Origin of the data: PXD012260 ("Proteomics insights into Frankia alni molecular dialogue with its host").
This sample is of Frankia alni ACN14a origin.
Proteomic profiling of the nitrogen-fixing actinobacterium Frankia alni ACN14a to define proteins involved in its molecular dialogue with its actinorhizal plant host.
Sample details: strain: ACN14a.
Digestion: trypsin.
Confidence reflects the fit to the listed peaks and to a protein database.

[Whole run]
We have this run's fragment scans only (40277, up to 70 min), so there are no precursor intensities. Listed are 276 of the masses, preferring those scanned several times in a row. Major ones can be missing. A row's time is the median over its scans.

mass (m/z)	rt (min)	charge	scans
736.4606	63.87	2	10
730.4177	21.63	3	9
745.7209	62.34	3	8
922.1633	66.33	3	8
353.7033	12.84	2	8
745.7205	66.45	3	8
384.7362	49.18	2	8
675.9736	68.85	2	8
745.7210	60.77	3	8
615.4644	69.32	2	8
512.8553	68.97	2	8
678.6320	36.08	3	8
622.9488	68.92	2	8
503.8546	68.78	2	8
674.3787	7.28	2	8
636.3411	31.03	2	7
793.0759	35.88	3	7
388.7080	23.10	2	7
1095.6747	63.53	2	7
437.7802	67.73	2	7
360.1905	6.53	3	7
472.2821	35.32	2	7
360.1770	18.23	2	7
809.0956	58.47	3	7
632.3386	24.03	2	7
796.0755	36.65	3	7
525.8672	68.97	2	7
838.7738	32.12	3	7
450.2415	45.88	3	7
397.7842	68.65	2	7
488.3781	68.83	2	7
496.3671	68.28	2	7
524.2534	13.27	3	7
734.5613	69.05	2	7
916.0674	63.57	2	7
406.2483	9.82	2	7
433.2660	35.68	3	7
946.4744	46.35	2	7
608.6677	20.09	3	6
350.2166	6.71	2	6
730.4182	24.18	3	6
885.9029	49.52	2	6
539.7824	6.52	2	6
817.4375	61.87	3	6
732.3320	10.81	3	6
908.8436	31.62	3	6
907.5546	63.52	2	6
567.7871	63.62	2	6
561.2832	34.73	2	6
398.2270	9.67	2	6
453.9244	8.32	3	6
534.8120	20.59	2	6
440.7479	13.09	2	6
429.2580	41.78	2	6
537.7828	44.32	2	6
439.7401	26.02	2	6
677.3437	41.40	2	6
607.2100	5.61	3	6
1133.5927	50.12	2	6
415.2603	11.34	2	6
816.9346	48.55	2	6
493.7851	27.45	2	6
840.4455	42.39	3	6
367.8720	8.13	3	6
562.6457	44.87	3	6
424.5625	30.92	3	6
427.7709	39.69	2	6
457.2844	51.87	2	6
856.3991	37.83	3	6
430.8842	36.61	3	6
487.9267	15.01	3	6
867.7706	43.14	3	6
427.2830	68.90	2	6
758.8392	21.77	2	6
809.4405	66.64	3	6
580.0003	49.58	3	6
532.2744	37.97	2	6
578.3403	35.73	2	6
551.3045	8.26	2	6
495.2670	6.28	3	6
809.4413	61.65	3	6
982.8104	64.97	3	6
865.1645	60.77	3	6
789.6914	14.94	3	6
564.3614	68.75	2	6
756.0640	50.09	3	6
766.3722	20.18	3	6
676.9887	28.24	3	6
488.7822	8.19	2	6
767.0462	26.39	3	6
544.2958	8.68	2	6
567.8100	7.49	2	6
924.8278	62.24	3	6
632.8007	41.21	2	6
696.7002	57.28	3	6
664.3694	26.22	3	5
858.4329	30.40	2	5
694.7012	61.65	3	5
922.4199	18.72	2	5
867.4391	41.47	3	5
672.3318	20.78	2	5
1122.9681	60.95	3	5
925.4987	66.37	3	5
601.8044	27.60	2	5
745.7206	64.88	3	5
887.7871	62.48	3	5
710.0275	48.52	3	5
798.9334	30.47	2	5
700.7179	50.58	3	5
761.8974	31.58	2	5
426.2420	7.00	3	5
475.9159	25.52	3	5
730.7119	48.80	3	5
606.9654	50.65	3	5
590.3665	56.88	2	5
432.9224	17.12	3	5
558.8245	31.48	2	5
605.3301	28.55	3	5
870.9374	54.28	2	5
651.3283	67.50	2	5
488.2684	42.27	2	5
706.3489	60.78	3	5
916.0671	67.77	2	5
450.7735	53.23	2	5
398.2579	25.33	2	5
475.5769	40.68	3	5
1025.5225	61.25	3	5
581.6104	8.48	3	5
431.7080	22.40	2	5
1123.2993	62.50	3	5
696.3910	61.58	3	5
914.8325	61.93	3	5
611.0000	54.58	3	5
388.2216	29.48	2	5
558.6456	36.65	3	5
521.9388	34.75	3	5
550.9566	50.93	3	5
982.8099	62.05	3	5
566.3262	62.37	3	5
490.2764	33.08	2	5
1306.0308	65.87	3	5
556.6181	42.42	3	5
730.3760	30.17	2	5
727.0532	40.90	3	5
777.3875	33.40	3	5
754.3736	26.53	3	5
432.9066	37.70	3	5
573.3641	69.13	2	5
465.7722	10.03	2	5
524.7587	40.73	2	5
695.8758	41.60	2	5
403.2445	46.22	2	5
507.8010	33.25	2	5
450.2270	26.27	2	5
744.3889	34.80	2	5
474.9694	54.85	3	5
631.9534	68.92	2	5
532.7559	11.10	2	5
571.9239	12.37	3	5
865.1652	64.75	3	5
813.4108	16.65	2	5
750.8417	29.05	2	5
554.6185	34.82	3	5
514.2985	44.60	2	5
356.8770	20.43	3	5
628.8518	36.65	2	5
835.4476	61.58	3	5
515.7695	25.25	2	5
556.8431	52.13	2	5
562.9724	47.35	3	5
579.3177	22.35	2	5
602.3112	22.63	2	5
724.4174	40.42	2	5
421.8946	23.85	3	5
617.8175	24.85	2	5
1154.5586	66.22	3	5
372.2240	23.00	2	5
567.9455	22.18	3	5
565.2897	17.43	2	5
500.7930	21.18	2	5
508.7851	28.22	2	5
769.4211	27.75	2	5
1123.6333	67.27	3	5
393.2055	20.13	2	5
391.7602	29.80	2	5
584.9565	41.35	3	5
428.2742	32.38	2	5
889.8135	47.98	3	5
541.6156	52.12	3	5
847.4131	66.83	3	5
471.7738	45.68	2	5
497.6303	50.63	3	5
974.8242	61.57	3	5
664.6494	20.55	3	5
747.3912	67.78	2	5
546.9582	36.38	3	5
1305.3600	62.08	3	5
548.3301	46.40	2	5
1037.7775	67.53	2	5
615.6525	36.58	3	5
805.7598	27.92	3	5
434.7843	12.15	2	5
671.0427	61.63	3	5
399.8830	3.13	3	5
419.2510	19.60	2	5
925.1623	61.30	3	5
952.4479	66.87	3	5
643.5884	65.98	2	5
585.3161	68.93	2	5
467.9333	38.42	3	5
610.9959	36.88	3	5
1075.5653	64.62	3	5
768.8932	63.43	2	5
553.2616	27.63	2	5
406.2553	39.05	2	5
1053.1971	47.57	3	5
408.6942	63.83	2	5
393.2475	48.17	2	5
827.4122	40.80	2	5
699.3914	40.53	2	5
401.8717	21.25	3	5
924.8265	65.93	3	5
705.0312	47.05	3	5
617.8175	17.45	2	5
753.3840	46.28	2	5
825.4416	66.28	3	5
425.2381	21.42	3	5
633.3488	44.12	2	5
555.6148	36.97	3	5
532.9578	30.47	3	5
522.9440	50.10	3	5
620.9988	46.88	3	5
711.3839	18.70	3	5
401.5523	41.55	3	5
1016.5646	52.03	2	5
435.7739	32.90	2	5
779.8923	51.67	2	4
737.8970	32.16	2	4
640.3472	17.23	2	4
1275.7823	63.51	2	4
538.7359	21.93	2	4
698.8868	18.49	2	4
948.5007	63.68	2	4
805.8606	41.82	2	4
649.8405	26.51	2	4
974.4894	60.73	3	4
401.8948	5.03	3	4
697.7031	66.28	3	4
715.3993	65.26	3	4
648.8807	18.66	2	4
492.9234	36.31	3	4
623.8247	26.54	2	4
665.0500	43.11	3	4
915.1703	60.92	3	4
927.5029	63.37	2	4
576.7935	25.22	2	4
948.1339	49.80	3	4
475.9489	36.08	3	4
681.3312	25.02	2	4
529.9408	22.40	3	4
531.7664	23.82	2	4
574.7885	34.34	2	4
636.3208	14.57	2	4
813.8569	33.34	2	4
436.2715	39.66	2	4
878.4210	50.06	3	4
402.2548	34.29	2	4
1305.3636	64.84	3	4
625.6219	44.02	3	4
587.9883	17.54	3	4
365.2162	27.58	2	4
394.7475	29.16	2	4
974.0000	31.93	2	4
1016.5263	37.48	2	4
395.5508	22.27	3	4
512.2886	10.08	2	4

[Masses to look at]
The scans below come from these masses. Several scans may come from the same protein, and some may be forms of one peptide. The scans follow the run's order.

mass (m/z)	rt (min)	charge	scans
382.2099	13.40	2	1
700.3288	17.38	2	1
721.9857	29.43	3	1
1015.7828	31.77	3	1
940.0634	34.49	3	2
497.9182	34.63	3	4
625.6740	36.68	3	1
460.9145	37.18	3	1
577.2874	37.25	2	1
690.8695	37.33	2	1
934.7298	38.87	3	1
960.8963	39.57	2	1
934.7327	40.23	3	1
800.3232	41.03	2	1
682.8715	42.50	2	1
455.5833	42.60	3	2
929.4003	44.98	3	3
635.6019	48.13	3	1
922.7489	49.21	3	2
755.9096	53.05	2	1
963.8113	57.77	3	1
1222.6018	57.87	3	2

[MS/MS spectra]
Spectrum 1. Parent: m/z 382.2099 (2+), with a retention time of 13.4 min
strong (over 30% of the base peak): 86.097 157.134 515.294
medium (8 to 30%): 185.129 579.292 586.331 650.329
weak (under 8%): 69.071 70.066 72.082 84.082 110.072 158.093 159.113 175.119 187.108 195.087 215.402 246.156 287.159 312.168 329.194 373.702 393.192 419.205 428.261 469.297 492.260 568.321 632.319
Peak labels: 175.119 [y1 +R] | 246.156 [y2 +A] | 393.192 [y3 +M[Oxidation]] | 492.260 [y4 +V] | 579.292 [y5 +S] | 650.329 [y6 +A] | 185.129 [b2 +IA] | 158.093 [y1-NH3] | 329.194 [y3-CH4SO] | 428.261 [y4-CH4SO] | 515.294 [y5-CH4SO] | 586.331 [y6-CH4SO] | 632.319 [y6-H2O] | 157.134 [a2] | 159.113 [internal-SV-CO] | 187.108 [internal-SV] | 72.082 [Imm-V] | 86.097 [Imm-L/I]
Sequences that fit:
1) IASVM[Oxidation]AR - 0.99

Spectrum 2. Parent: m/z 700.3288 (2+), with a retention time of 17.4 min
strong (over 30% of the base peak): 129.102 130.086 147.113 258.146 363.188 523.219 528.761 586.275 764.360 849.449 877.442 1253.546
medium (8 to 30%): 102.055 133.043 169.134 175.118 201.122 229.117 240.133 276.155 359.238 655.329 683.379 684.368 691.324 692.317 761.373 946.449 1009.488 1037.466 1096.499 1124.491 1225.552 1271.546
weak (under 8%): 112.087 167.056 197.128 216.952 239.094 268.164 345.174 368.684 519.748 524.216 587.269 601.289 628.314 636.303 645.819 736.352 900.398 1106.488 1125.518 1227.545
Peak labels: 147.113 [y1 +K] | 276.155 [y2 +E] | 363.188 [y3 +S] | 523.219 [y4 +C[Carbamidomethyl]] | 636.303 [y5 +I] | 900.398 [y7 +TY] | 528.761 [y8++ +R] | 586.275 [y9++ +D] | 229.117 [b2 +VE] | 601.289 [b5 +DRT] | 764.360 [b6 +Y] | 877.442 [b7 +I] | 1037.466 [b8 +C[Carbamidomethyl]] | 1124.491 [b9 +S] | 1253.546 [b10 +E] | 129.102 [y1-H2O] | 130.086 [y1-NH3] | 258.146 [y2-H2O] | 345.174 [y3-H2O] | 519.748 [y8-H2O++] | 1106.488 [b9-H2O] | 201.122 [a2] | 849.449 [a7] | 1225.552 [a10] | 691.324 [precursor-H2O++] | 524.216 [internal-YIC[Carbamidomethyl]S] | 102.055 [Imm-E] | 112.087 [Imm-R-NH3] | 133.043 [Imm-C(cam)]
Sequences that fit:
1) VEDRTYIC[Carbamidomethyl]SEK - 0.99

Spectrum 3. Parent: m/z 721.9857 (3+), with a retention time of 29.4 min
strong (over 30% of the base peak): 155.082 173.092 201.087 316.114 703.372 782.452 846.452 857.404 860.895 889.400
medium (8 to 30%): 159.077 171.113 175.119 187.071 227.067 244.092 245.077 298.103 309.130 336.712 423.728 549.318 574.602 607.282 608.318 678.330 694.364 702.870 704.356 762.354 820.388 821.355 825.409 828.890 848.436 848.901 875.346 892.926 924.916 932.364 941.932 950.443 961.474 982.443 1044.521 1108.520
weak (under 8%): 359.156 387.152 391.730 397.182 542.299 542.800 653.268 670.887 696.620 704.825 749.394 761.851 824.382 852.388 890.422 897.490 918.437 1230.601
Peak labels: 549.318 [y4] | 749.394 [y6 +AE] | 846.452 [y7 +P] | 423.728 [y7++] | 961.474 [y8 +D] | 1108.520 [y9 +M[Oxidation]] | 704.825 [y11++ +NW] | 761.851 [y12++ +N] | 860.895 [y14++ +PT] | 889.400 [y15++ +G] | 924.916 [y16++ +A] | 982.443 [y17++ +D] | 201.087 [b2 +AE] | 316.114 [b3 +D] | 387.152 [b4 +A] | 782.452 [y7-CH4SO] | 391.730 [y7-CH4SO++] | 1044.521 [y9-CH4SO] | 1230.601 [y10-CH4SO] | 828.890 [y14-CH4SO++] | 852.388 [y14-NH3++] | 857.404 [y15-CH4SO++] | 892.926 [y16-CH4SO++] | 950.443 [y17-CH4SO++] | 298.103 [b3-H2O] | 173.092 [a2] | 359.156 [a4] | 155.082 [internal-GP] | 159.077 [internal-DA-CO] | 187.071 [internal-DA] | 227.067 [internal-ED-H2O] | 244.092 [internal-DAG] | 245.077 [internal-ED]
Sequences that fit:
1) AEDAGPTNNWM[Oxidation]DPAEM[Oxidation]RVK - 0.99

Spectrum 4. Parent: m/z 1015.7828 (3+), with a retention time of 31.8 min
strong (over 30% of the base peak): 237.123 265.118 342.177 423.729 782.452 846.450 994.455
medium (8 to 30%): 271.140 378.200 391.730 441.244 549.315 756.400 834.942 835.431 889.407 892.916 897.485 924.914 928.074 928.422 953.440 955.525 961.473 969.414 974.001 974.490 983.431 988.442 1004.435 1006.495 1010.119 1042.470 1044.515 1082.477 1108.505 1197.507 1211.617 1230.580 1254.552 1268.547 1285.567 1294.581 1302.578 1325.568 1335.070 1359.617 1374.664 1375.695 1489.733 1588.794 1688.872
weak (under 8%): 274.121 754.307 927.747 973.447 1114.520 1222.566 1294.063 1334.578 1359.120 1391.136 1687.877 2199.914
Against scan 3, the neutral mass is about 881.39 Da heavier. Recurring here: that scan's y4, y7, y7++, y8, y9, y15++ and y16++. Moved by the same mass: scan 3's b2 to 1082.477 (b9 here), b3 to 1197.507 (b10 here), b4 to 1268.547 (b11 here).
Peak labels: 549.315 [y4] | 846.450 [y7 +PAE] | 423.729 [y7++] | 961.473 [y8 +D] | 1108.505 [y9 +M[Oxidation]] | 1294.581 [y10 +W] | 889.407 [y15++] | 924.914 [y16++ +A] | 1254.552 [y22++] | 1334.578 [y23++ +C[Carbamidomethyl]] | 1391.136 [y24++ +I] | 927.747 [y24+++] | 265.118 [b2 +TY] | 378.200 [b3 +I] | 754.307 [b6 +C[Carbamidomethyl]SE] | 953.440 [b8 +KA] | 1082.477 [b9 +E] | 1197.507 [b10 +D] | 1268.547 [b11 +A] | 1325.568 [b12 +G] | 969.414 [b17++] | 2199.914 [b19 +M[Oxidation]D] | 782.452 [y7-CH4SO] | 391.730 [y7-CH4SO++] | 1044.515 [y9-CH4SO] | 892.916 [y16-CH4SO++] | 973.447 [y17-H2O++] | 1222.566 [y22-CH4SO++] | 1302.578 [y23-CH4SO++] | 1359.120 [y24-CH4SO++] | 237.123 [a2] | 994.455 [precursor-CH4SO+++] | 1010.119 [precursor-NH3+++] | 274.121 [internal-IC[Carbamidomethyl]] | 928.074 [y24+++ isotope] | 1335.070 [y23++ isotope] | 1359.617 [y24-CH4SO++ isotope]
Sequences that fit:
1) TYIC[Carbamidomethyl]SEKAEDAGPTNNWM[Oxidation]DPAEM[Oxidation]RVK - 0.99

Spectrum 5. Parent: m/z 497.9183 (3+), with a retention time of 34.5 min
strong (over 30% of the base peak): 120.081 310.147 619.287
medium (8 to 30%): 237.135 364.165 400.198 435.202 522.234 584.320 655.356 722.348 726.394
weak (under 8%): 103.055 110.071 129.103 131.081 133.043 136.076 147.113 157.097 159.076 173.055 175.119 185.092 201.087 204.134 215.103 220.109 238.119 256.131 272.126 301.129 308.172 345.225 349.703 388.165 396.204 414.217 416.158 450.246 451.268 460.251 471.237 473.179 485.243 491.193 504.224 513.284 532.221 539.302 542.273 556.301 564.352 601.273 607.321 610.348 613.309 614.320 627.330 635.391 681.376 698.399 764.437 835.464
Peak labels: 147.113 [y1 +K] | 204.134 [y2 +G] | 364.165 [y3 +C[Carbamidomethyl]] | 435.202 [y4 +A] | 522.234 [y5 +S] | 619.287 [y6 +P] | 310.147 [y6++] | 237.135 [b2 +VH] | 400.198 [b3 +Y] | 513.284 [b4 +I] | 584.320 [b5 +A] | 655.356 [b6 +A] | 726.394 [b7 +A] | 129.103 [y1-H2O] | 504.224 [y5-H2O] | 601.273 [y6-H2O] | 698.399 [a7] | 131.081 [internal-SA-CO] | 157.097 [internal-PS-CO] | 159.076 [internal-SA] | 185.092 [internal-PS] | 238.119 [internal-PSA-H2O] | 256.131 [internal-PSA] | 301.129 [internal-HY] | 414.217 [internal-HYI] | 416.158 [internal-PSAC[Carbamidomethyl]] | 473.179 [internal-PSAC[Carbamidomethyl]G] | 110.071 [Imm-H] | 120.081 [Imm-F] | 133.043 [Imm-C(cam)] | 136.076 [Imm-Y]
Sequences that fit:
1) VHYIAAAFPSAC[Carbamidomethyl]GK - 0.99
Probable co-eluting peptide: GDVDFDAVR [z=2] - 173.055 [b2] | 175.119 [y1] | 272.126 [b3] | 345.225 [y3] | 460.251 [y4] | 607.321 [y5] | 722.348 [y6]

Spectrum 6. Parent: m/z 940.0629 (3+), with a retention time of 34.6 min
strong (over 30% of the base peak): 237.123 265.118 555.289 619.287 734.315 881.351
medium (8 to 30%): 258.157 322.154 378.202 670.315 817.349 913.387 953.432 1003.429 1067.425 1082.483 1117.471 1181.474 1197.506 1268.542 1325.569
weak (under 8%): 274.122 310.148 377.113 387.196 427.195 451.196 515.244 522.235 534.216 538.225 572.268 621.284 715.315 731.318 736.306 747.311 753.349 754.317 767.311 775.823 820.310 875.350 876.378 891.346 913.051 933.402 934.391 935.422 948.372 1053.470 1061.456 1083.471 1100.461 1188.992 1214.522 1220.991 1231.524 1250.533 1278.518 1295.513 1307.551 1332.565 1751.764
Relative to scan 4, this peptide measures about 227.16 Da lighter. The peaks in common include scan 4's b2, b3, b6, b8, b9, b10, b11 and b12. Moved by the same mass, divided by the ion's charge: scan 4's y4 to 322.154 (y2 here), y7 to 619.287 (y5 here), y7++ to 310.148 (y5++ here), y8 to 734.315 (y6 here), y9 to 881.351 (y7 here).
Peak labels: 322.154 [y2 +M[Oxidation]R] | 451.196 [y3 +E] | 522.235 [y4 +A] | 619.287 [y5 +P] | 310.148 [y5++] | 734.315 [y6 +D] | 881.351 [y7 +M[Oxidation]] | 1067.425 [y8 +W] | 534.216 [y8++] | 1181.474 [y9 +N] | 1295.513 [y10 +N] | 747.311 [y12++ +PT] | 775.823 [y13++ +G] | 1220.991 [y21++] | 265.118 [b2 +TY] | 378.202 [b3 +I] | 538.225 [b4 +C[Carbamidomethyl]] | 754.317 [b6 +SE] | 953.432 [b8 +KA] | 1082.483 [b9 +E] | 1197.506 [b10 +D] | 1268.542 [b11 +A] | 1325.569 [b12 +G] | 1751.764 [b16] | 876.378 [b16++] | 1100.461 [b19++ +WM[Oxidation]D] | 258.157 [y2-CH4SO] | 387.196 [y3-CH4SO] | 555.289 [y5-CH4SO] | 670.315 [y6-CH4SO] | 817.349 [y7-CH4SO] | 1003.429 [y8-CH4SO] | 1117.471 [y9-CH4SO] | 1231.524 [y10-CH4SO] | 1332.565 [y11-CH4SO] | 715.315 [y12-CH4SO++] | 767.311 [y13-NH3++] | 1188.992 [y21-CH4SO++] | 736.306 [b6-H2O] | 935.422 [b8-H2O] | 1250.533 [b11-H2O] | 1307.551 [b12-H2O] | 237.123 [a2] | 934.391 [precursor-NH3+++] | 274.122 [internal-IC[Carbamidomethyl]] | 377.113 [internal-C[Carbamidomethyl]SE] | 427.195 [internal-PTNN]
Sequences that fit:
1) TYIC[Carbamidomethyl]SEKAEDAGPTNNWM[Oxidation]DPAEM[Oxidation]R - 0.99

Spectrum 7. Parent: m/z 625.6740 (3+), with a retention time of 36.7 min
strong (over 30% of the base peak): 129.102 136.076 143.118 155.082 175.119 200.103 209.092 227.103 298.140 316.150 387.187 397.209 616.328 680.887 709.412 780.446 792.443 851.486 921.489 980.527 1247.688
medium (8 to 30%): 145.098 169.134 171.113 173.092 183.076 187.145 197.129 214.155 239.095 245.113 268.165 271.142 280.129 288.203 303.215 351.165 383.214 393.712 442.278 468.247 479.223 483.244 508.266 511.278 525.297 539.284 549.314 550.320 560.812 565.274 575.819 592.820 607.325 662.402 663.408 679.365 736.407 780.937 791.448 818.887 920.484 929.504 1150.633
Peak labels: 175.119 [y1 +R] | 383.214 [y3 +HA] | 709.412 [y6 +PTK] | 780.446 [y7 +A] | 851.486 [y8 +A] | 980.527 [y9 +E] | 1150.633 [y11 +GL] | 575.819 [y11++] | 1247.688 [y12 +P] | 680.887 [y13++ +I] | 245.113 [b2 +[Acetyl]-TT] | 316.150 [b3 +A] | 387.187 [b4 +A] | 736.407 [y14-NH3++] | 227.103 [b2-H2O] | 298.140 [b3-H2O] | 268.165 [internal-IPG] | 271.142 [internal-AAQ] | 397.209 [internal-PGLE] | 468.247 [internal-PGLEA] | 539.284 [internal-PGLEAA]
Sequences that fit:
1) [Acetyl]-TTAAQIPGLEAAPTKHAR - 0.99

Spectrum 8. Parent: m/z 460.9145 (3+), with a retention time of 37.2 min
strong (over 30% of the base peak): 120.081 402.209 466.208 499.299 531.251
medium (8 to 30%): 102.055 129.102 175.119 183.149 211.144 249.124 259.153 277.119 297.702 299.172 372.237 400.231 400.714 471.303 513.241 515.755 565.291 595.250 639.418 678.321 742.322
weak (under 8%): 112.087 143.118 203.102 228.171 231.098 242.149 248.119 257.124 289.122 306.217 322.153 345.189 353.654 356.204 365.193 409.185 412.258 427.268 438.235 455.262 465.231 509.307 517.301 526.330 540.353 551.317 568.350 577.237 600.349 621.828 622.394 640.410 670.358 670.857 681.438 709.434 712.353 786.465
Peak labels: 175.119 [y1 +R] | 322.153 [y2 +M[Oxidation]] | 409.185 [y3 +S] | 466.208 [y4 +G] | 595.250 [y5 +E] | 742.322 [y6 +F] | 228.171 [b2 +VK] | 526.330 [b5 +LQG] | 639.418 [b6 +L] | 345.189 [y3-CH4SO] | 402.209 [y4-CH4SO] | 531.251 [y5-CH4SO] | 577.237 [y5-H2O] | 289.122 [y5-H2O++] | 678.321 [y6-CH4SO] | 211.144 [b2-NH3] | 509.307 [b5-NH3] | 622.394 [b6-NH3] | 299.172 [internal-LQG] | 412.258 [internal-LQGL] | 427.268 [internal-KLQG] | 102.055 [Imm-E] | 112.087 [Imm-R-NH3] | 120.081 [Imm-F]
Sequences that fit:
1) VKLQGLFEGSM[Oxidation]R - 0.98

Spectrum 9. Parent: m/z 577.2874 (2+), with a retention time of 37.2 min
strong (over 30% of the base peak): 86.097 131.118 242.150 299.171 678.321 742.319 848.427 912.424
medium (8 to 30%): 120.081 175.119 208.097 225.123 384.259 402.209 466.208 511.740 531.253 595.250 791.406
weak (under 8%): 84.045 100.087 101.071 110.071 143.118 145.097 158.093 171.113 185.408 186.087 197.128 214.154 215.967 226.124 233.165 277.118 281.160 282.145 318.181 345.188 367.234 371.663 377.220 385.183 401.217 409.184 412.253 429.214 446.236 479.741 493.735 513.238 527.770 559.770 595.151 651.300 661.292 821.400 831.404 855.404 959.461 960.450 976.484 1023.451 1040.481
Compared with scan 8, this peptide measures about 227.16 Da lighter. Shared peaks include scan 8's y1, y3, y4, y5 and y6. Shifted by that mass: scan 8's b5 to 299.171 (b3 here), b6 to 412.253 (b4 here).
Peak labels: 175.119 [y1 +R] | 409.184 [y3 +SM[Oxidation]] | 466.208 [y4 +G] | 595.250 [y5 +E] | 742.319 [y6 +F] | 371.663 [y6++] | 855.404 [y7 +L] | 912.424 [y8 +G] | 1040.481 [y9 +Q] | 242.150 [b2 +LQ] | 299.171 [b3 +G] | 412.253 [b4 +L] | 158.093 [y1-NH3] | 345.188 [y3-CH4SO] | 402.209 [y4-CH4SO] | 531.253 [y5-CH4SO] | 678.321 [y6-CH4SO] | 791.406 [y7-CH4SO] | 848.427 [y8-CH4SO] | 976.484 [y9-CH4SO] | 1023.451 [y9-NH3] | 511.740 [y9-H2O++] | 225.123 [b2-NH3] | 281.160 [b3-H2O] | 282.145 [b3-NH3] | 214.154 [a2] | 384.259 [a4] | 143.118 [internal-GL-CO] | 171.113 [internal-GL] | 186.087 [internal-QG] | 277.118 [internal-FE] | 318.181 [internal-GLF] | 446.236 [internal-QGLF] | 84.045 [Imm-E-H2O] | 86.097 [Imm-L/I] | 101.071 [Imm-Q] | 120.081 [Imm-F] | 226.124 [b2-NH3 isotope]
Sequences that fit:
1) LQGLFEGSM[Oxidation]R - 0.99

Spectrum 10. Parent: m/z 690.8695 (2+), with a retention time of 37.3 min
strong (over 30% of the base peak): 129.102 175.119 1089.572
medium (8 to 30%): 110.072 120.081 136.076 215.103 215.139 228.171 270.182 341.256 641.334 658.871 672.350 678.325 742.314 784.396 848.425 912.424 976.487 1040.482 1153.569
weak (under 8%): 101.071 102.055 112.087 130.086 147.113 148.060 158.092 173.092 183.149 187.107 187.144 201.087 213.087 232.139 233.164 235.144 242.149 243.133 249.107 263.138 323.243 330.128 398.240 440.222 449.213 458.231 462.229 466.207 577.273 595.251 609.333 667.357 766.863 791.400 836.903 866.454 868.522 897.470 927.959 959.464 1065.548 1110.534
The same neutral mass as scan 8, at another charge and at about the same time. Recurring here: scan 8's b2, y1, y4, y5 and y6.
Peak labels: 175.119 [y1 +R] | 466.207 [y4 +GSM[Oxidation]] | 595.251 [y5 +E] | 742.314 [y6 +F] | 912.424 [y8 +GL] | 1040.482 [y9 +Q] | 1153.569 [y10 +L] | 641.334 [y11++ +K] | 228.171 [b2 +VK] | 341.256 [b3 +L] | 158.092 [y1-NH3] | 678.325 [y6-CH4SO] | 791.400 [y7-CH4SO] | 848.425 [y8-CH4SO] | 976.487 [y9-CH4SO] | 1089.572 [y10-CH4SO] | 609.333 [y11-CH4SO++] | 323.243 [b3-H2O] | 658.871 [precursor-CH4SO++] | 101.071 [Imm-Q] | 102.055 [Imm-E] | 112.087 [Imm-R-NH3] | 120.081 [Imm-F]
Sequences that fit:
1) VKLQGLFEGSM[Oxidation]R - 0.99

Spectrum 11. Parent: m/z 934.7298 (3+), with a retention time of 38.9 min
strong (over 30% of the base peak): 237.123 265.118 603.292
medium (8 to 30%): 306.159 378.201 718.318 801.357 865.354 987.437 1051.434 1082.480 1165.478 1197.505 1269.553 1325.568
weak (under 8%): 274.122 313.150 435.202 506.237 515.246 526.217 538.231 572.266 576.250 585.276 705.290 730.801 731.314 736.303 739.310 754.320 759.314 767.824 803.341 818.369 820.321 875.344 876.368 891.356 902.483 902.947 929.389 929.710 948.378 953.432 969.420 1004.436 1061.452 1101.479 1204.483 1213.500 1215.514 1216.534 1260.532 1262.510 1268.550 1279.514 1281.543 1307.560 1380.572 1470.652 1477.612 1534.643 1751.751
Against scan 6, this peptide measures about 16.00 Da lighter. The peaks in common include scan 6's b3, b4, b8, b9, b10, b11, b12 and b16. Shifted by that mass: that scan's y2 to 306.159, y3 to 435.202, y4 to 506.237, y5 to 603.292, y6 to 718.318.
Peak labels: 306.159 [y2 +MR] | 435.202 [y3 +E] | 506.237 [y4 +A] | 603.292 [y5 +P] | 718.318 [y6 +D] | 865.354 [y7 +M[Oxidation]] | 1051.434 [y8 +W] | 526.217 [y8++] | 1165.478 [y9 +N] | 1279.514 [y10 +N] | 1380.572 [y11 +T] | 1477.612 [y12 +P] | 739.310 [y12++] | 1534.643 [y13 +G] | 767.824 [y13++] | 803.341 [y14++ +A] | 1269.553 [y22++] | 265.118 [b2 +TY] | 378.201 [b3 +I] | 538.231 [b4 +C[Carbamidomethyl]] | 953.432 [b8] | 1082.480 [b9 +E] | 1197.505 [b10 +D] | 1268.550 [b11 +A] | 1325.568 [b12 +G] | 1751.751 [b16] | 969.420 [b17++ +W] | 585.276 [y5-H2O] | 801.357 [y7-CH4SO] | 987.437 [y8-CH4SO] | 1101.479 [y9-CH4SO] | 1215.514 [y10-CH4SO] | 730.801 [y12-NH3++] | 1470.652 [y13-CH4SO] | 759.314 [y13-NH3++] | 1204.483 [y21-NH3++] | 1260.532 [y22-H2O++] | 736.303 [b6-H2O] | 1307.560 [b12-H2O] | 237.123 [a2] | 274.122 [internal-IC[Carbamidomethyl]] | 313.150 [internal-PTN]
Sequences that fit:
1) TYIC[Carbamidomethyl]SEKAEDAGPTNNWM[Oxidation]DPAEMR - 0.99

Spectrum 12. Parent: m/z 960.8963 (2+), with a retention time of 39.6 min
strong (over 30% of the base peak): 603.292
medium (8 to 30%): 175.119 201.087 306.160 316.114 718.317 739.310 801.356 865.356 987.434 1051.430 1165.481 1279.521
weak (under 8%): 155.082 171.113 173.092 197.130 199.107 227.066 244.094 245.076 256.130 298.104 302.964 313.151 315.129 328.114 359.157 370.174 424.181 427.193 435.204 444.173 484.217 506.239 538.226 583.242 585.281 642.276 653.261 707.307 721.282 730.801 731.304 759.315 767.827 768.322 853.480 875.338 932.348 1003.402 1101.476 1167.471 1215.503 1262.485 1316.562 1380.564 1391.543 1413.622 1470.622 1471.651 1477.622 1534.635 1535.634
Relative to scan 3, the neutral mass is about 243.16 Da lighter. The peaks in common include scan 3's b2 and b3. Shifted by that mass: that scan's y4 to 306.160 (y2 here), y6 to 506.239 (y4 here), y7 to 603.292 (y5 here), y8 to 718.317 (y6 here), y9 to 865.356 (y7 here).
Peak labels: 175.119 [y1 +R] | 306.160 [y2 +M] | 435.204 [y3 +E] | 506.239 [y4 +A] | 603.292 [y5 +P] | 718.317 [y6 +D] | 865.356 [y7 +M[Oxidation]] | 1051.430 [y8 +W] | 1165.481 [y9 +N] | 583.242 [y9++] | 1279.521 [y10 +N] | 1380.564 [y11 +T] | 1477.622 [y12 +P] | 739.310 [y12++] | 1534.635 [y13 +G] | 767.827 [y13++] | 201.087 [b2 +AE] | 316.114 [b3 +D] | 444.173 [b5 +AG] | 642.276 [b7 +PT] | 585.281 [y5-H2O] | 801.356 [y7-CH4SO] | 987.434 [y8-CH4SO] | 1101.476 [y9-CH4SO] | 1262.485 [y10-NH3] | 1316.562 [y11-CH4SO] | 1413.622 [y12-CH4SO] | 730.801 [y12-NH3++] | 759.315 [y13-NH3++] | 298.104 [b3-H2O] | 173.092 [a2] | 155.082 [internal-GP] | 171.113 [internal-PT-CO] | 199.107 [internal-PT] | 227.066 [internal-ED-H2O] | 244.094 [internal-DAG] | 245.076 [internal-ED] | 256.130 [internal-GPT] | 313.151 [internal-PTN] | 370.174 [internal-GPTN] | 427.193 [internal-PTNN] | 731.304 [y12-NH3++ isotope] | 768.322 [y13++ isotope] | 1535.634 [y13 isotope]
Sequences that fit:
1) AEDAGPTNNWM[Oxidation]DPAEMR - 0.99

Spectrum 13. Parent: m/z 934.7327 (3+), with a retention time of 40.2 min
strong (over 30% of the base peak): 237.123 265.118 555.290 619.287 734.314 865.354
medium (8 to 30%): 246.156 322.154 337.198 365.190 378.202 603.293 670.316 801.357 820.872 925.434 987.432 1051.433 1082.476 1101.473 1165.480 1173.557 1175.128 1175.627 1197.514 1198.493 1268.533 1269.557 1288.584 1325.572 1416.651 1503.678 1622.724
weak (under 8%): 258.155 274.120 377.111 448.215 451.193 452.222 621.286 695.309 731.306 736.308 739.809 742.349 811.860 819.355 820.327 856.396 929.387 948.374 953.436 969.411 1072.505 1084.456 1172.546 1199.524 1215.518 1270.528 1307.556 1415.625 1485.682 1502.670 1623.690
The same precursor as scan 11. A modification may sit on another residue here, which would move the fragments between the two sites. Recurring here: that scan's b10, b11, b12, b17++, y7, y8, y9 and y22++.
Peak labels: 322.154 [y2 +M[Oxidation]R] | 451.193 [y3 +E] | 619.287 [y5 +PA] | 734.314 [y6 +D] | 865.354 [y7 +M] | 1051.433 [y8 +W] | 1165.480 [y9 +N] | 1269.557 [y22++] | 265.118 [b2 +TY] | 378.202 [b3 +I] | 953.436 [b8] | 1082.476 [b9 +E] | 1197.514 [b10 +D] | 1268.533 [b11 +A] | 1325.572 [b12 +G] | 819.355 [b15++ +PTN] | 969.411 [b17++ +NW] | 258.155 [y2-CH4SO] | 555.290 [y5-CH4SO] | 670.316 [y6-CH4SO] | 801.357 [y7-CH4SO] | 987.432 [y8-CH4SO] | 1101.473 [y9-CH4SO] | 1215.518 [y10-CH4SO] | 736.308 [b6-H2O] | 1307.556 [b12-H2O] | 237.123 [a2] | 274.120 [internal-IC[Carbamidomethyl]] | 377.111 [internal-C[Carbamidomethyl]SE]
Sequences that fit:
1) TYIC[Carbamidomethyl]SEKAEDAGPTNNWMDPAEM[Oxidation]R - 0.99
Probable co-eluting peptide: VGAHSQDTSELFFSDAR [z=2] - 246.156 [y2] | 365.190 [b4] | 448.215 [y4] | 452.222 [b5] | 695.309 [b7] | 742.349 [y6] | 1502.670 [y13]

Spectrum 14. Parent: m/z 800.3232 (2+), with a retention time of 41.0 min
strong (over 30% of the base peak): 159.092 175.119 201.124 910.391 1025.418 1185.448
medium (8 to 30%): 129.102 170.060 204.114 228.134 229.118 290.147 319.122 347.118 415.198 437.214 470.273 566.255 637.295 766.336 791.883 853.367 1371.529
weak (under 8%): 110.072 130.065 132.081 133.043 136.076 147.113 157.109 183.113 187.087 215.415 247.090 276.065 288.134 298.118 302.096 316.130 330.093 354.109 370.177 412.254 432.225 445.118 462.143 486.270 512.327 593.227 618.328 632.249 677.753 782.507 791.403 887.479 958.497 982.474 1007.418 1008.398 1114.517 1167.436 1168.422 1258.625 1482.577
Peak labels: 175.119 [y1 +R] | 290.147 [y2 +D] | 437.214 [y3 +F] | 566.255 [y4 +E] | 637.295 [y5 +A] | 766.336 [y6 +E] | 853.367 [y7 +S] | 910.391 [y8 +G] | 1025.418 [y9 +D] | 1185.448 [y10 +C[Carbamidomethyl]] | 593.227 [y10++] | 1371.529 [y11 +W] | 229.118 [b2 +VE] | 415.198 [b3 +W] | 157.109 [y1-H2O] | 1008.398 [y9-NH3] | 1167.436 [y10-H2O] | 1168.422 [y10-NH3] | 677.753 [y11-NH3++] | 201.124 [a2] | 276.065 [internal-C[Carbamidomethyl]D] | 288.134 [internal-EW-CO] | 298.118 [internal-EW-H2O] | 316.130 [internal-EW] | 319.122 [internal-WC[Carbamidomethyl]-CO] | 347.118 [internal-WC[Carbamidomethyl]] | 462.143 [internal-WC[Carbamidomethyl]D] | 133.043 [Imm-C(cam)] | 159.092 [Imm-W]
Sequences that fit:
1) VEWC[Carbamidomethyl]DGSEAEFDR - 0.99

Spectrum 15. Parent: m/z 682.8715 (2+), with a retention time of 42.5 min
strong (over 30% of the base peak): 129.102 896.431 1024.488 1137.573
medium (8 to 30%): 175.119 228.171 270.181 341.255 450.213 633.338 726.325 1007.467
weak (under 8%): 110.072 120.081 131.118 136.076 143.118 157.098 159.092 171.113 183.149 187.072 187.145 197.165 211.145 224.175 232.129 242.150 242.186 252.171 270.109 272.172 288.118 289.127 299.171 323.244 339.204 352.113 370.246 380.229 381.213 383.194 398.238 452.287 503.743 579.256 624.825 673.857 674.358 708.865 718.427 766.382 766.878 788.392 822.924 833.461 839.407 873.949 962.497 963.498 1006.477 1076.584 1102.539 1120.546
Compared with scan 8, this peptide measures about 15.99 Da lighter. The peaks in common include scan 8's b2 and y1. Shifted by that mass: that scan's y4 to 450.213, y5 to 579.256, y6 to 726.325.
Peak labels: 175.119 [y1 +R] | 450.213 [y4 +GSM] | 579.256 [y5 +E] | 726.325 [y6 +F] | 839.407 [y7 +L] | 896.431 [y8 +G] | 1024.488 [y9 +Q] | 1137.573 [y10 +L] | 633.338 [y11++ +K] | 228.171 [b2 +VK] | 341.255 [b3 +L] | 1006.477 [y9-H2O] | 1007.467 [y9-NH3] | 503.743 [y9-H2O++] | 1120.546 [y10-NH3] | 624.825 [y11-NH3++] | 211.145 [b2-NH3] | 323.244 [b3-H2O] | 452.287 [b4-NH3] | 674.358 [precursor-NH3++] | 143.118 [internal-GL-CO] | 171.113 [internal-GL] | 187.072 [internal-EG] | 242.150 [internal-LQ] | 242.186 [internal-KL] | 299.171 [internal-LQG] | 370.246 [internal-KLQ] | 120.081 [Imm-F]
Sequences that fit:
1) VKLQGLFEGSMR - 0.99

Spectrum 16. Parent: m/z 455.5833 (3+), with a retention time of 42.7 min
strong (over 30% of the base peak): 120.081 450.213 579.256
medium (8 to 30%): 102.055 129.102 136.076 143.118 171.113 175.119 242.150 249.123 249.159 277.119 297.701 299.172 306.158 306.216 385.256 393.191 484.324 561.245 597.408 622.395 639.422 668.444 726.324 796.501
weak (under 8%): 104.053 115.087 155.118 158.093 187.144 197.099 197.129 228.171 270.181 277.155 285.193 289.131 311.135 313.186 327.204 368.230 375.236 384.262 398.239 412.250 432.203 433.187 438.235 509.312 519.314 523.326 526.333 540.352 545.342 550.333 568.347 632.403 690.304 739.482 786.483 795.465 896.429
Same neutral mass as scan 15, in a different charge state and at about the same time. The peaks in common include that scan's b2, y1, y4, y5, y6 and y8.
Peak labels: 175.119 [y1 +R] | 306.158 [y2 +M] | 393.191 [y3 +S] | 197.099 [y3++] | 450.213 [y4 +G] | 579.256 [y5 +E] | 726.324 [y6 +F] | 896.429 [y8 +GL] | 228.171 [b2 +VK] | 526.333 [b5 +LQG] | 639.422 [b6 +L] | 786.483 [b7 +F] | 158.093 [y1-NH3] | 289.131 [y2-NH3] | 432.203 [y4-H2O] | 433.187 [y4-NH3] | 561.245 [y5-H2O] | 509.312 [b5-NH3] | 622.395 [b6-NH3] | 143.118 [internal-GL-CO] | 171.113 [internal-GL] | 242.150 [internal-LQ] | 249.123 [internal-FE-CO] | 277.119 [internal-FE] | 299.172 [internal-LQG] | 102.055 [Imm-E] | 104.053 [Imm-M] | 120.081 [Imm-F]
Sequences that fit:
1) VKLQGLFEGSMR - 0.98

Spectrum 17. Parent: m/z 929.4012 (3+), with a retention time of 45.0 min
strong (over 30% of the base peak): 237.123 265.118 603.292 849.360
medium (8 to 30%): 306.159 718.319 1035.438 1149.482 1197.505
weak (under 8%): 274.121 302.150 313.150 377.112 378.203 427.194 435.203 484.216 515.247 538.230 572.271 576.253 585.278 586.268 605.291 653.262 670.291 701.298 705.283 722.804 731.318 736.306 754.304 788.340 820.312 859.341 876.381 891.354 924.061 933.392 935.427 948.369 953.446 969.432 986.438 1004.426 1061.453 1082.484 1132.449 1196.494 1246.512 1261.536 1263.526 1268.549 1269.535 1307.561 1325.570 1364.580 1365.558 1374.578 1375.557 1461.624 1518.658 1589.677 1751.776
Compared with scan 11, the neutral mass is about 15.99 Da lighter. The peaks in common include that scan's b10, b11, b12, b17++, y2, y3, y5 and y6. Shifted by that mass: that scan's y7 to 849.360, y8 to 1035.438, y9 to 1149.482, y10 to 1263.526, y11 to 1364.580.
Peak labels: 306.159 [y2 +MR] | 435.203 [y3 +E] | 603.292 [y5 +PA] | 302.150 [y5++] | 718.319 [y6 +D] | 849.360 [y7 +M] | 1035.438 [y8 +W] | 1149.482 [y9 +N] | 1263.526 [y10 +N] | 1364.580 [y11 +T] | 1461.624 [y12 +P] | 731.318 [y12++] | 1518.658 [y13 +G] | 1589.677 [y14 +A] | 1261.536 [y22++] | 265.118 [b2 +TY] | 378.203 [b3 +I] | 538.230 [b4 +C[Carbamidomethyl]] | 754.304 [b6 +SE] | 953.446 [b8 +KA] | 1082.484 [b9 +E] | 1197.505 [b10 +D] | 1268.549 [b11 +A] | 1325.570 [b12 +G] | 876.381 [b16++] | 969.432 [b17++ +W] | 585.278 [y5-H2O] | 586.268 [y5-NH3] | 701.298 [y6-NH3] | 1132.449 [y9-NH3] | 1246.512 [y10-NH3] | 722.804 [y12-NH3++] | 1196.494 [y21-NH3++] | 736.306 [b6-H2O] | 935.427 [b8-H2O] | 1307.561 [b12-H2O] | 237.123 [a2] | 274.121 [internal-IC[Carbamidomethyl]] | 313.150 [internal-PTN] | 377.112 [internal-C[Carbamidomethyl]SE] | 427.194 [internal-PTNN]
Sequences that fit:
1) TYIC[Carbamidomethyl]SEKAEDAGPTNNWMDPAEMR - 0.99

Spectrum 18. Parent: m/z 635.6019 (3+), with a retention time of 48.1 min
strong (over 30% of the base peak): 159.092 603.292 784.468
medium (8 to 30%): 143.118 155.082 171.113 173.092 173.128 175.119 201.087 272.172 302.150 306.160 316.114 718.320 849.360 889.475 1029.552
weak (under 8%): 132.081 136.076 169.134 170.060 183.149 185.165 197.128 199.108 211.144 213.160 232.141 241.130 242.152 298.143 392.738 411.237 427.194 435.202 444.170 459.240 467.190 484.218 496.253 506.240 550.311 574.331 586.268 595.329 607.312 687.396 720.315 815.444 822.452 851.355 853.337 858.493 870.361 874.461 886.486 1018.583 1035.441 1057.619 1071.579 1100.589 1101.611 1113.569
Compared with scan 12, the neutral mass is about 15.99 Da lighter. Recurring here: scan 12's b3, b5, y1, y2, y3, y4, y5 and y6. Moved by the same mass: scan 12's y7 to 849.360, y8 to 1035.441.
Peak labels: 175.119 [y1 +R] | 306.160 [y2 +M] | 435.202 [y3 +E] | 506.240 [y4 +A] | 603.292 [y5 +P] | 302.150 [y5++] | 718.320 [y6 +D] | 849.360 [y7 +M] | 1035.441 [y8 +W] | 201.087 [b2 +AE] | 316.114 [b3 +D] | 444.170 [b5 +AG] | 870.361 [b9] | 586.268 [y5-NH3] | 853.337 [b9-NH3] | 173.092 [a2] | 155.082 [internal-GP] | 199.108 [internal-PT] | 298.143 [internal-PAE] | 427.194 [internal-PTNN] | 159.092 [Imm-W]
Sequences that fit:
1) AEDAGPTNNWMDPAEMR - 0.99
Probable co-eluting peptide: GIAGGMPLAAVTGR [z=2] - 171.113 [b2] | 232.141 [y2] | 242.152 [b3] | 574.331 [y6] | 784.468 [y8] | 1029.552 [y11] | 1100.589 [y12]

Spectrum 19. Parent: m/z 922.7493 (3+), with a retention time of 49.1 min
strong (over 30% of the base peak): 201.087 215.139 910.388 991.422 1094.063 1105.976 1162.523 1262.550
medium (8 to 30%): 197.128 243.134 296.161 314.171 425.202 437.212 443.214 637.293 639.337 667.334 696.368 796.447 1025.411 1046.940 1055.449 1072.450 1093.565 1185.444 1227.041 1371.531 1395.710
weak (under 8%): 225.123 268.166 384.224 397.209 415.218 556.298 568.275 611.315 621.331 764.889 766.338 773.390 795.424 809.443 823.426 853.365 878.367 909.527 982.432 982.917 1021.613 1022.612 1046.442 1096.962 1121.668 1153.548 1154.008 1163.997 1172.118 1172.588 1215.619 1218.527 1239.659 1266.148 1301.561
Compared with scan 14, the neutral mass is about 1166.59 Da heavier. The peaks in common include scan 14's y3, y5, y6, y7, y8, y9, y10 and y11. Moved by the same mass: scan 14's b2 to 1395.710 (b12 here).
Peak labels: 437.212 [y3 +FDR] | 637.293 [y5 +AE] | 766.338 [y6 +E] | 853.365 [y7 +S] | 910.388 [y8 +G] | 1025.411 [y9 +D] | 1185.444 [y10 +C[Carbamidomethyl]] | 1371.531 [y11 +W] | 878.367 [y14++ +RVE] | 991.422 [y16++ +PE] | 1055.449 [y17++ +Q] | 1105.976 [y18++ +T] | 1162.523 [y19++ +L] | 1227.041 [y20++ +E] | 1262.550 [y21++ +A] | 243.134 [b2 +EI] | 314.171 [b3 +A] | 443.214 [b4 +E] | 556.298 [b5 +L] | 1395.710 [b12] | 982.917 [y16-NH3++] | 1046.442 [y17-H2O++] | 1046.940 [y17-NH3++] | 1096.962 [y18-H2O++] | 1154.008 [y19-NH3++] | 1218.527 [y20-NH3++] | 225.123 [b2-H2O] | 296.161 [b3-H2O] | 425.202 [b4-H2O] | 639.337 [b6-H2O] | 215.139 [a2] | 415.218 [a4] | 201.087 [internal-AE] | 611.315 [internal-PERVE]
Sequences that fit:
1) EIAELTQPERVEWC[Carbamidomethyl]DGSEAEFDR - 0.99

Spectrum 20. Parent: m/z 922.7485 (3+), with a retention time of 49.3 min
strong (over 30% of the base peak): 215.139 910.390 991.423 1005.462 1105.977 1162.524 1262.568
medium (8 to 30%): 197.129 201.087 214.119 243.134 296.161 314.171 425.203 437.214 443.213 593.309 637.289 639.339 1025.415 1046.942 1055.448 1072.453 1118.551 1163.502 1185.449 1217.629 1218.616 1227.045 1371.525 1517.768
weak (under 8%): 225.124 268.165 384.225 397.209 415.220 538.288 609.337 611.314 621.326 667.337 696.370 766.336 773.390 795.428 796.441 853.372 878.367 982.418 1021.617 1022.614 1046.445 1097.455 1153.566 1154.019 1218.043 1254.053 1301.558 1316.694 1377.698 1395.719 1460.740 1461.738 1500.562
Same precursor as scan 19 and at about the same time. Recurring here: scan 19's y11, y14++, y16++, y17++, y18++, y19++, y20++ and y21++.
Peak labels: 437.214 [y3 +FDR] | 637.289 [y5 +AE] | 766.336 [y6 +E] | 853.372 [y7 +S] | 910.390 [y8 +G] | 1025.415 [y9 +D] | 1185.449 [y10 +C[Carbamidomethyl]] | 1371.525 [y11 +W] | 1500.562 [y12 +E] | 878.367 [y14++ +RV] | 991.423 [y16++ +PE] | 1055.448 [y17++ +Q] | 1105.977 [y18++ +T] | 1162.524 [y19++ +L] | 1227.045 [y20++ +E] | 1262.568 [y21++ +A] | 243.134 [b2 +EI] | 314.171 [b3 +A] | 443.213 [b4 +E] | 1395.719 [b12] | 982.418 [y16-H2O++] | 1046.445 [y17-H2O++] | 1046.942 [y17-NH3++] | 1097.455 [y18-NH3++] | 1218.043 [y20-H2O++] | 1254.053 [y21-NH3++] | 225.124 [b2-H2O] | 296.161 [b3-H2O] | 425.203 [b4-H2O] | 538.288 [b5-H2O] | 639.339 [b6-H2O] | 1377.698 [b12-H2O] | 215.139 [a2] | 415.220 [a4] | 201.087 [internal-AE] | 611.314 [internal-PERVE]
Sequences that fit:
1) EIAELTQPERVEWC[Carbamidomethyl]DGSEAEFDR - 0.99
Probable co-eluting peptide: AAALGGSVVLPAEDTPYGR [z=2] - 214.119 [b3] | 384.225 [b5] | 1005.462 [y9] | 1118.551 [y10] | 1460.740 [y14] | 1517.768 [y15]

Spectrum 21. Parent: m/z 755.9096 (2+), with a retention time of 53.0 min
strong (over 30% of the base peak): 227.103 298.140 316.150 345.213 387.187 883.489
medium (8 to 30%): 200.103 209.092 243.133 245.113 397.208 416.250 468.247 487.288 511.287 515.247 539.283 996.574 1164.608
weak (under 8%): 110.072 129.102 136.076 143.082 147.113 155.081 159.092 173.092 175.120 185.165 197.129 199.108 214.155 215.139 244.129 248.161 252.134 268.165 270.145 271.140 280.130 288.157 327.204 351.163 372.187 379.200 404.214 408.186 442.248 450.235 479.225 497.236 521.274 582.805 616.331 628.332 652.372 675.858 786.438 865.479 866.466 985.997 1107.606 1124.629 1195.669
Compared with scan 7, this peptide measures about 364.20 Da lighter. Shared peaks include that scan's b2, b3 and b4. Shifted by that mass: that scan's y6 to 345.213 (y3 here), y7 to 416.250 (y4 here), y8 to 487.288 (y5 here), y9 to 616.331 (y6 here), y11 to 786.438 (y8 here).
Peak labels: 147.113 [y1 +K] | 248.161 [y2 +T] | 345.213 [y3 +P] | 416.250 [y4 +A] | 487.288 [y5 +A] | 616.331 [y6 +E] | 786.438 [y8 +GL] | 883.489 [y9 +P] | 442.248 [y9++] | 996.574 [y10 +I] | 1124.629 [y11 +Q] | 1195.669 [y12 +A] | 245.113 [b2 +[Acetyl]-TT] | 316.150 [b3 +A] | 387.187 [b4 +A] | 515.247 [b5 +Q] | 628.332 [b6 +I] | 129.102 [y1-H2O] | 327.204 [y3-H2O] | 865.479 [y9-H2O] | 866.466 [y9-NH3] | 1107.606 [y11-NH3] | 227.103 [b2-H2O] | 298.140 [b3-H2O] | 497.236 [b5-H2O] | 288.157 [a3] | 143.082 [internal-AA] | 155.081 [internal-PG] | 173.092 [internal-TA] | 199.108 [internal-PT] | 200.103 [internal-AQ] | 215.139 [internal-LE-CO] | 243.133 [internal-LE] | 244.129 [internal-TAA] | 252.134 [internal-APT-H2O] | 268.165 [internal-IPG] | 270.145 [internal-APT] | 271.140 [internal-AAQ] | 372.187 [internal-TAAQ] | 397.208 [internal-PGLE] | 468.247 [internal-PGLEA] | 539.283 [internal-PGLEAA]
Sequences that fit:
1) [Acetyl]-TTAAQIPGLEAAPTK - 0.99

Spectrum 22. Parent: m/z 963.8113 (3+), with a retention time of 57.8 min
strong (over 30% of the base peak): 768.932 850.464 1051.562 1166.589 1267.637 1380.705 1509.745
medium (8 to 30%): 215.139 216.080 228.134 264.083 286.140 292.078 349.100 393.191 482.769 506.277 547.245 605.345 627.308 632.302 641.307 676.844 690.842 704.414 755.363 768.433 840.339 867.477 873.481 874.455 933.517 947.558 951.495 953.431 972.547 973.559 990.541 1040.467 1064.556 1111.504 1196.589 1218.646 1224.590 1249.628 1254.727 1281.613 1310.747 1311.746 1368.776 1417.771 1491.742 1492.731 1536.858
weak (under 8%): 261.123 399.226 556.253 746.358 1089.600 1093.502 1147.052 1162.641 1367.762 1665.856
Peak labels: 393.191 [y3 +SMR] | 506.277 [y4 +I] | 605.345 [y5 +V] | 704.414 [y6 +V] | 867.477 [y7 +Y] | 482.769 [y8++ +P] | 1051.562 [y9 +S] | 1166.589 [y10 +D] | 1267.637 [y11 +T] | 1665.856 [y15] | 292.078 [b2 +C[Carbamidomethyl]M] | 349.100 [b3 +G] | 953.431 [b9] | 1040.467 [b10 +S] | 1111.504 [b11 +A] | 556.253 [b11++] | 1224.590 [b12 +L] | 1281.613 [b13 +G] | 641.307 [b13++] | 690.842 [b14++ +V] | 755.363 [b15++ +E] | 1249.628 [y11-H2O] | 1491.742 [y13-H2O] | 1492.731 [y13-NH3] | 547.245 [b11-H2O++] | 632.302 [b13-H2O++] | 746.358 [b15-H2O++] | 264.083 [a2] | 1196.589 [a12] | 215.139 [internal-IT] | 261.123 [internal-PY] | 286.140 [internal-GVE] | 399.226 [internal-LGVE]
Sequences that fit:
1) C[Carbamidomethyl]MGPLGSHISALGVEITDSPYVVISMR - 0.99

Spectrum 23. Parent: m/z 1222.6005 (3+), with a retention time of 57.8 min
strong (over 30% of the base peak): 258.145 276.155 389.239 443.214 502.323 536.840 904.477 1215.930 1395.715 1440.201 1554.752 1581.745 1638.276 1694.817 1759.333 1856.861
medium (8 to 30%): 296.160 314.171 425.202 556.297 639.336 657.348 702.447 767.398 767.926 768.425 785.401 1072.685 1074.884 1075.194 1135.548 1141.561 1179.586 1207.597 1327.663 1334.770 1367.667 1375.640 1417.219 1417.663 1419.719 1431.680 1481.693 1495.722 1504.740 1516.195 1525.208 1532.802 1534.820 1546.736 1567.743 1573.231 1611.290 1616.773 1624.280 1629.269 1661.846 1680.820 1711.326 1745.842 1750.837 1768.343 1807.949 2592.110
Peak labels: 276.155 [y2 +EK] | 389.239 [y3 +I] | 502.323 [y4 +L] | 702.447 [y6 +SL] | 1072.685 [y9 +RLT] | 536.840 [y9++] | 1334.770 [y11 +FD] | 767.926 [y13++ +AE] | 1807.949 [y16 +GSE] | 904.477 [y16++] | 1440.201 [y24++] | 1554.752 [y26++ +TQ] | 1611.290 [y27++ +L] | 1711.326 [y29++ +AE] | 314.171 [b3 +EIA] | 443.214 [b4 +E] | 556.297 [b5 +L] | 657.348 [b6 +T] | 785.401 [b7 +Q] | 1395.715 [b12] | 1856.861 [b15 +WC[Carbamidomethyl]D] | 2592.110 [b22] | 1481.693 [b25++ +RLT] | 1525.208 [b26++ +S] | 1581.745 [b27++ +L] | 1638.276 [b28++ +L] | 1694.817 [b29++ +I] | 1759.333 [b30++ +E] | 258.145 [y2-H2O] | 1431.680 [y24-NH3++] | 1495.722 [y25-NH3++] | 296.160 [b3-H2O] | 425.202 [b4-H2O] | 639.336 [b6-H2O] | 767.398 [b7-H2O] | 1516.195 [b26-H2O++] | 1573.231 [b27-NH3++] | 1629.269 [b28-H2O++] | 1750.837 [b30-NH3++] | 1215.930 [precursor-H2O+++] | 768.425 [y13++ isotope]
Sequences that fit:
1) EIAELTQPERVEWC[Carbamidomethyl]DGSEAEFDRLTSLLIEK isolated at M+2 - 0.99

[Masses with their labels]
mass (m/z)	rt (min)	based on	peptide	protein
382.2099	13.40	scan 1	IASVM[Oxidation]AR	pckG
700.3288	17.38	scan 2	VEDRTYIC[Carbamidomethyl]SEK	pckG
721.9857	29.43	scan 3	AEDAGPTNNWM[Oxidation]DPAEM[Oxidation]RVK	pckG
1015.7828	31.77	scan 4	TYIC[Carbamidomethyl]SEKAEDAGPTNNWM[Oxidation]DPAEM[Oxidation]RVK	pckG
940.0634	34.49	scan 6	TYIC[Carbamidomethyl]SEKAEDAGPTNNWM[Oxidation]DPAEM[Oxidation]R	pckG
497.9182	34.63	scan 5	VHYIAAAFPSAC[Carbamidomethyl]GK	pckG
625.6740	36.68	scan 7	[Acetyl]-TTAAQIPGLEAAPTKHAR	pckG
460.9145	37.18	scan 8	VKLQGLFEGSM[Oxidation]R	pckG
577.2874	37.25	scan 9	LQGLFEGSM[Oxidation]R	pckG
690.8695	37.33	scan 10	VKLQGLFEGSM[Oxidation]R	pckG
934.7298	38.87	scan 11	TYIC[Carbamidomethyl]SEKAEDAGPTNNWM[Oxidation]DPAEMR	pckG
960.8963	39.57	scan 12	AEDAGPTNNWM[Oxidation]DPAEMR	pckG
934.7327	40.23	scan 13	TYIC[Carbamidomethyl]SEKAEDAGPTNNWMDPAEM[Oxidation]R	pckG
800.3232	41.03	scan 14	VEWC[Carbamidomethyl]DGSEAEFDR	pckG
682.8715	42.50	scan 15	VKLQGLFEGSMR	pckG
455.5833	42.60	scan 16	VKLQGLFEGSMR	pckG
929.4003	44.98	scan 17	TYIC[Carbamidomethyl]SEKAEDAGPTNNWMDPAEMR	pckG
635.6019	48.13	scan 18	AEDAGPTNNWMDPAEMR	pckG
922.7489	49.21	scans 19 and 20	EIAELTQPERVEWC[Carbamidomethyl]DGSEAEFDR	pckG
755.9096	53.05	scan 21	[Acetyl]-TTAAQIPGLEAAPTK	pckG
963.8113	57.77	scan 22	C[Carbamidomethyl]MGPLGSHISALGVEITDSPYVVISMR	pckG
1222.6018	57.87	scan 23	EIAELTQPERVEWC[Carbamidomethyl]DGSEAEFDRLTSLLIEK isolated at M+2	pckG

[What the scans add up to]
- Scans 1, 2, 3, 4, 5, 6, 7, 8, 9, 10, 11, 12, 13, 14, 15, 16, 17, 18, 19, 20, 21, 22 and 23: 15 peptides of Phosphoenolpyruvate carboxykinase [GTP] (pckG, Q0RCJ7). These scans cover residues 2-19, 26-56, 83-122, 132-158, 236-242 and 263-276 of its 607 residues.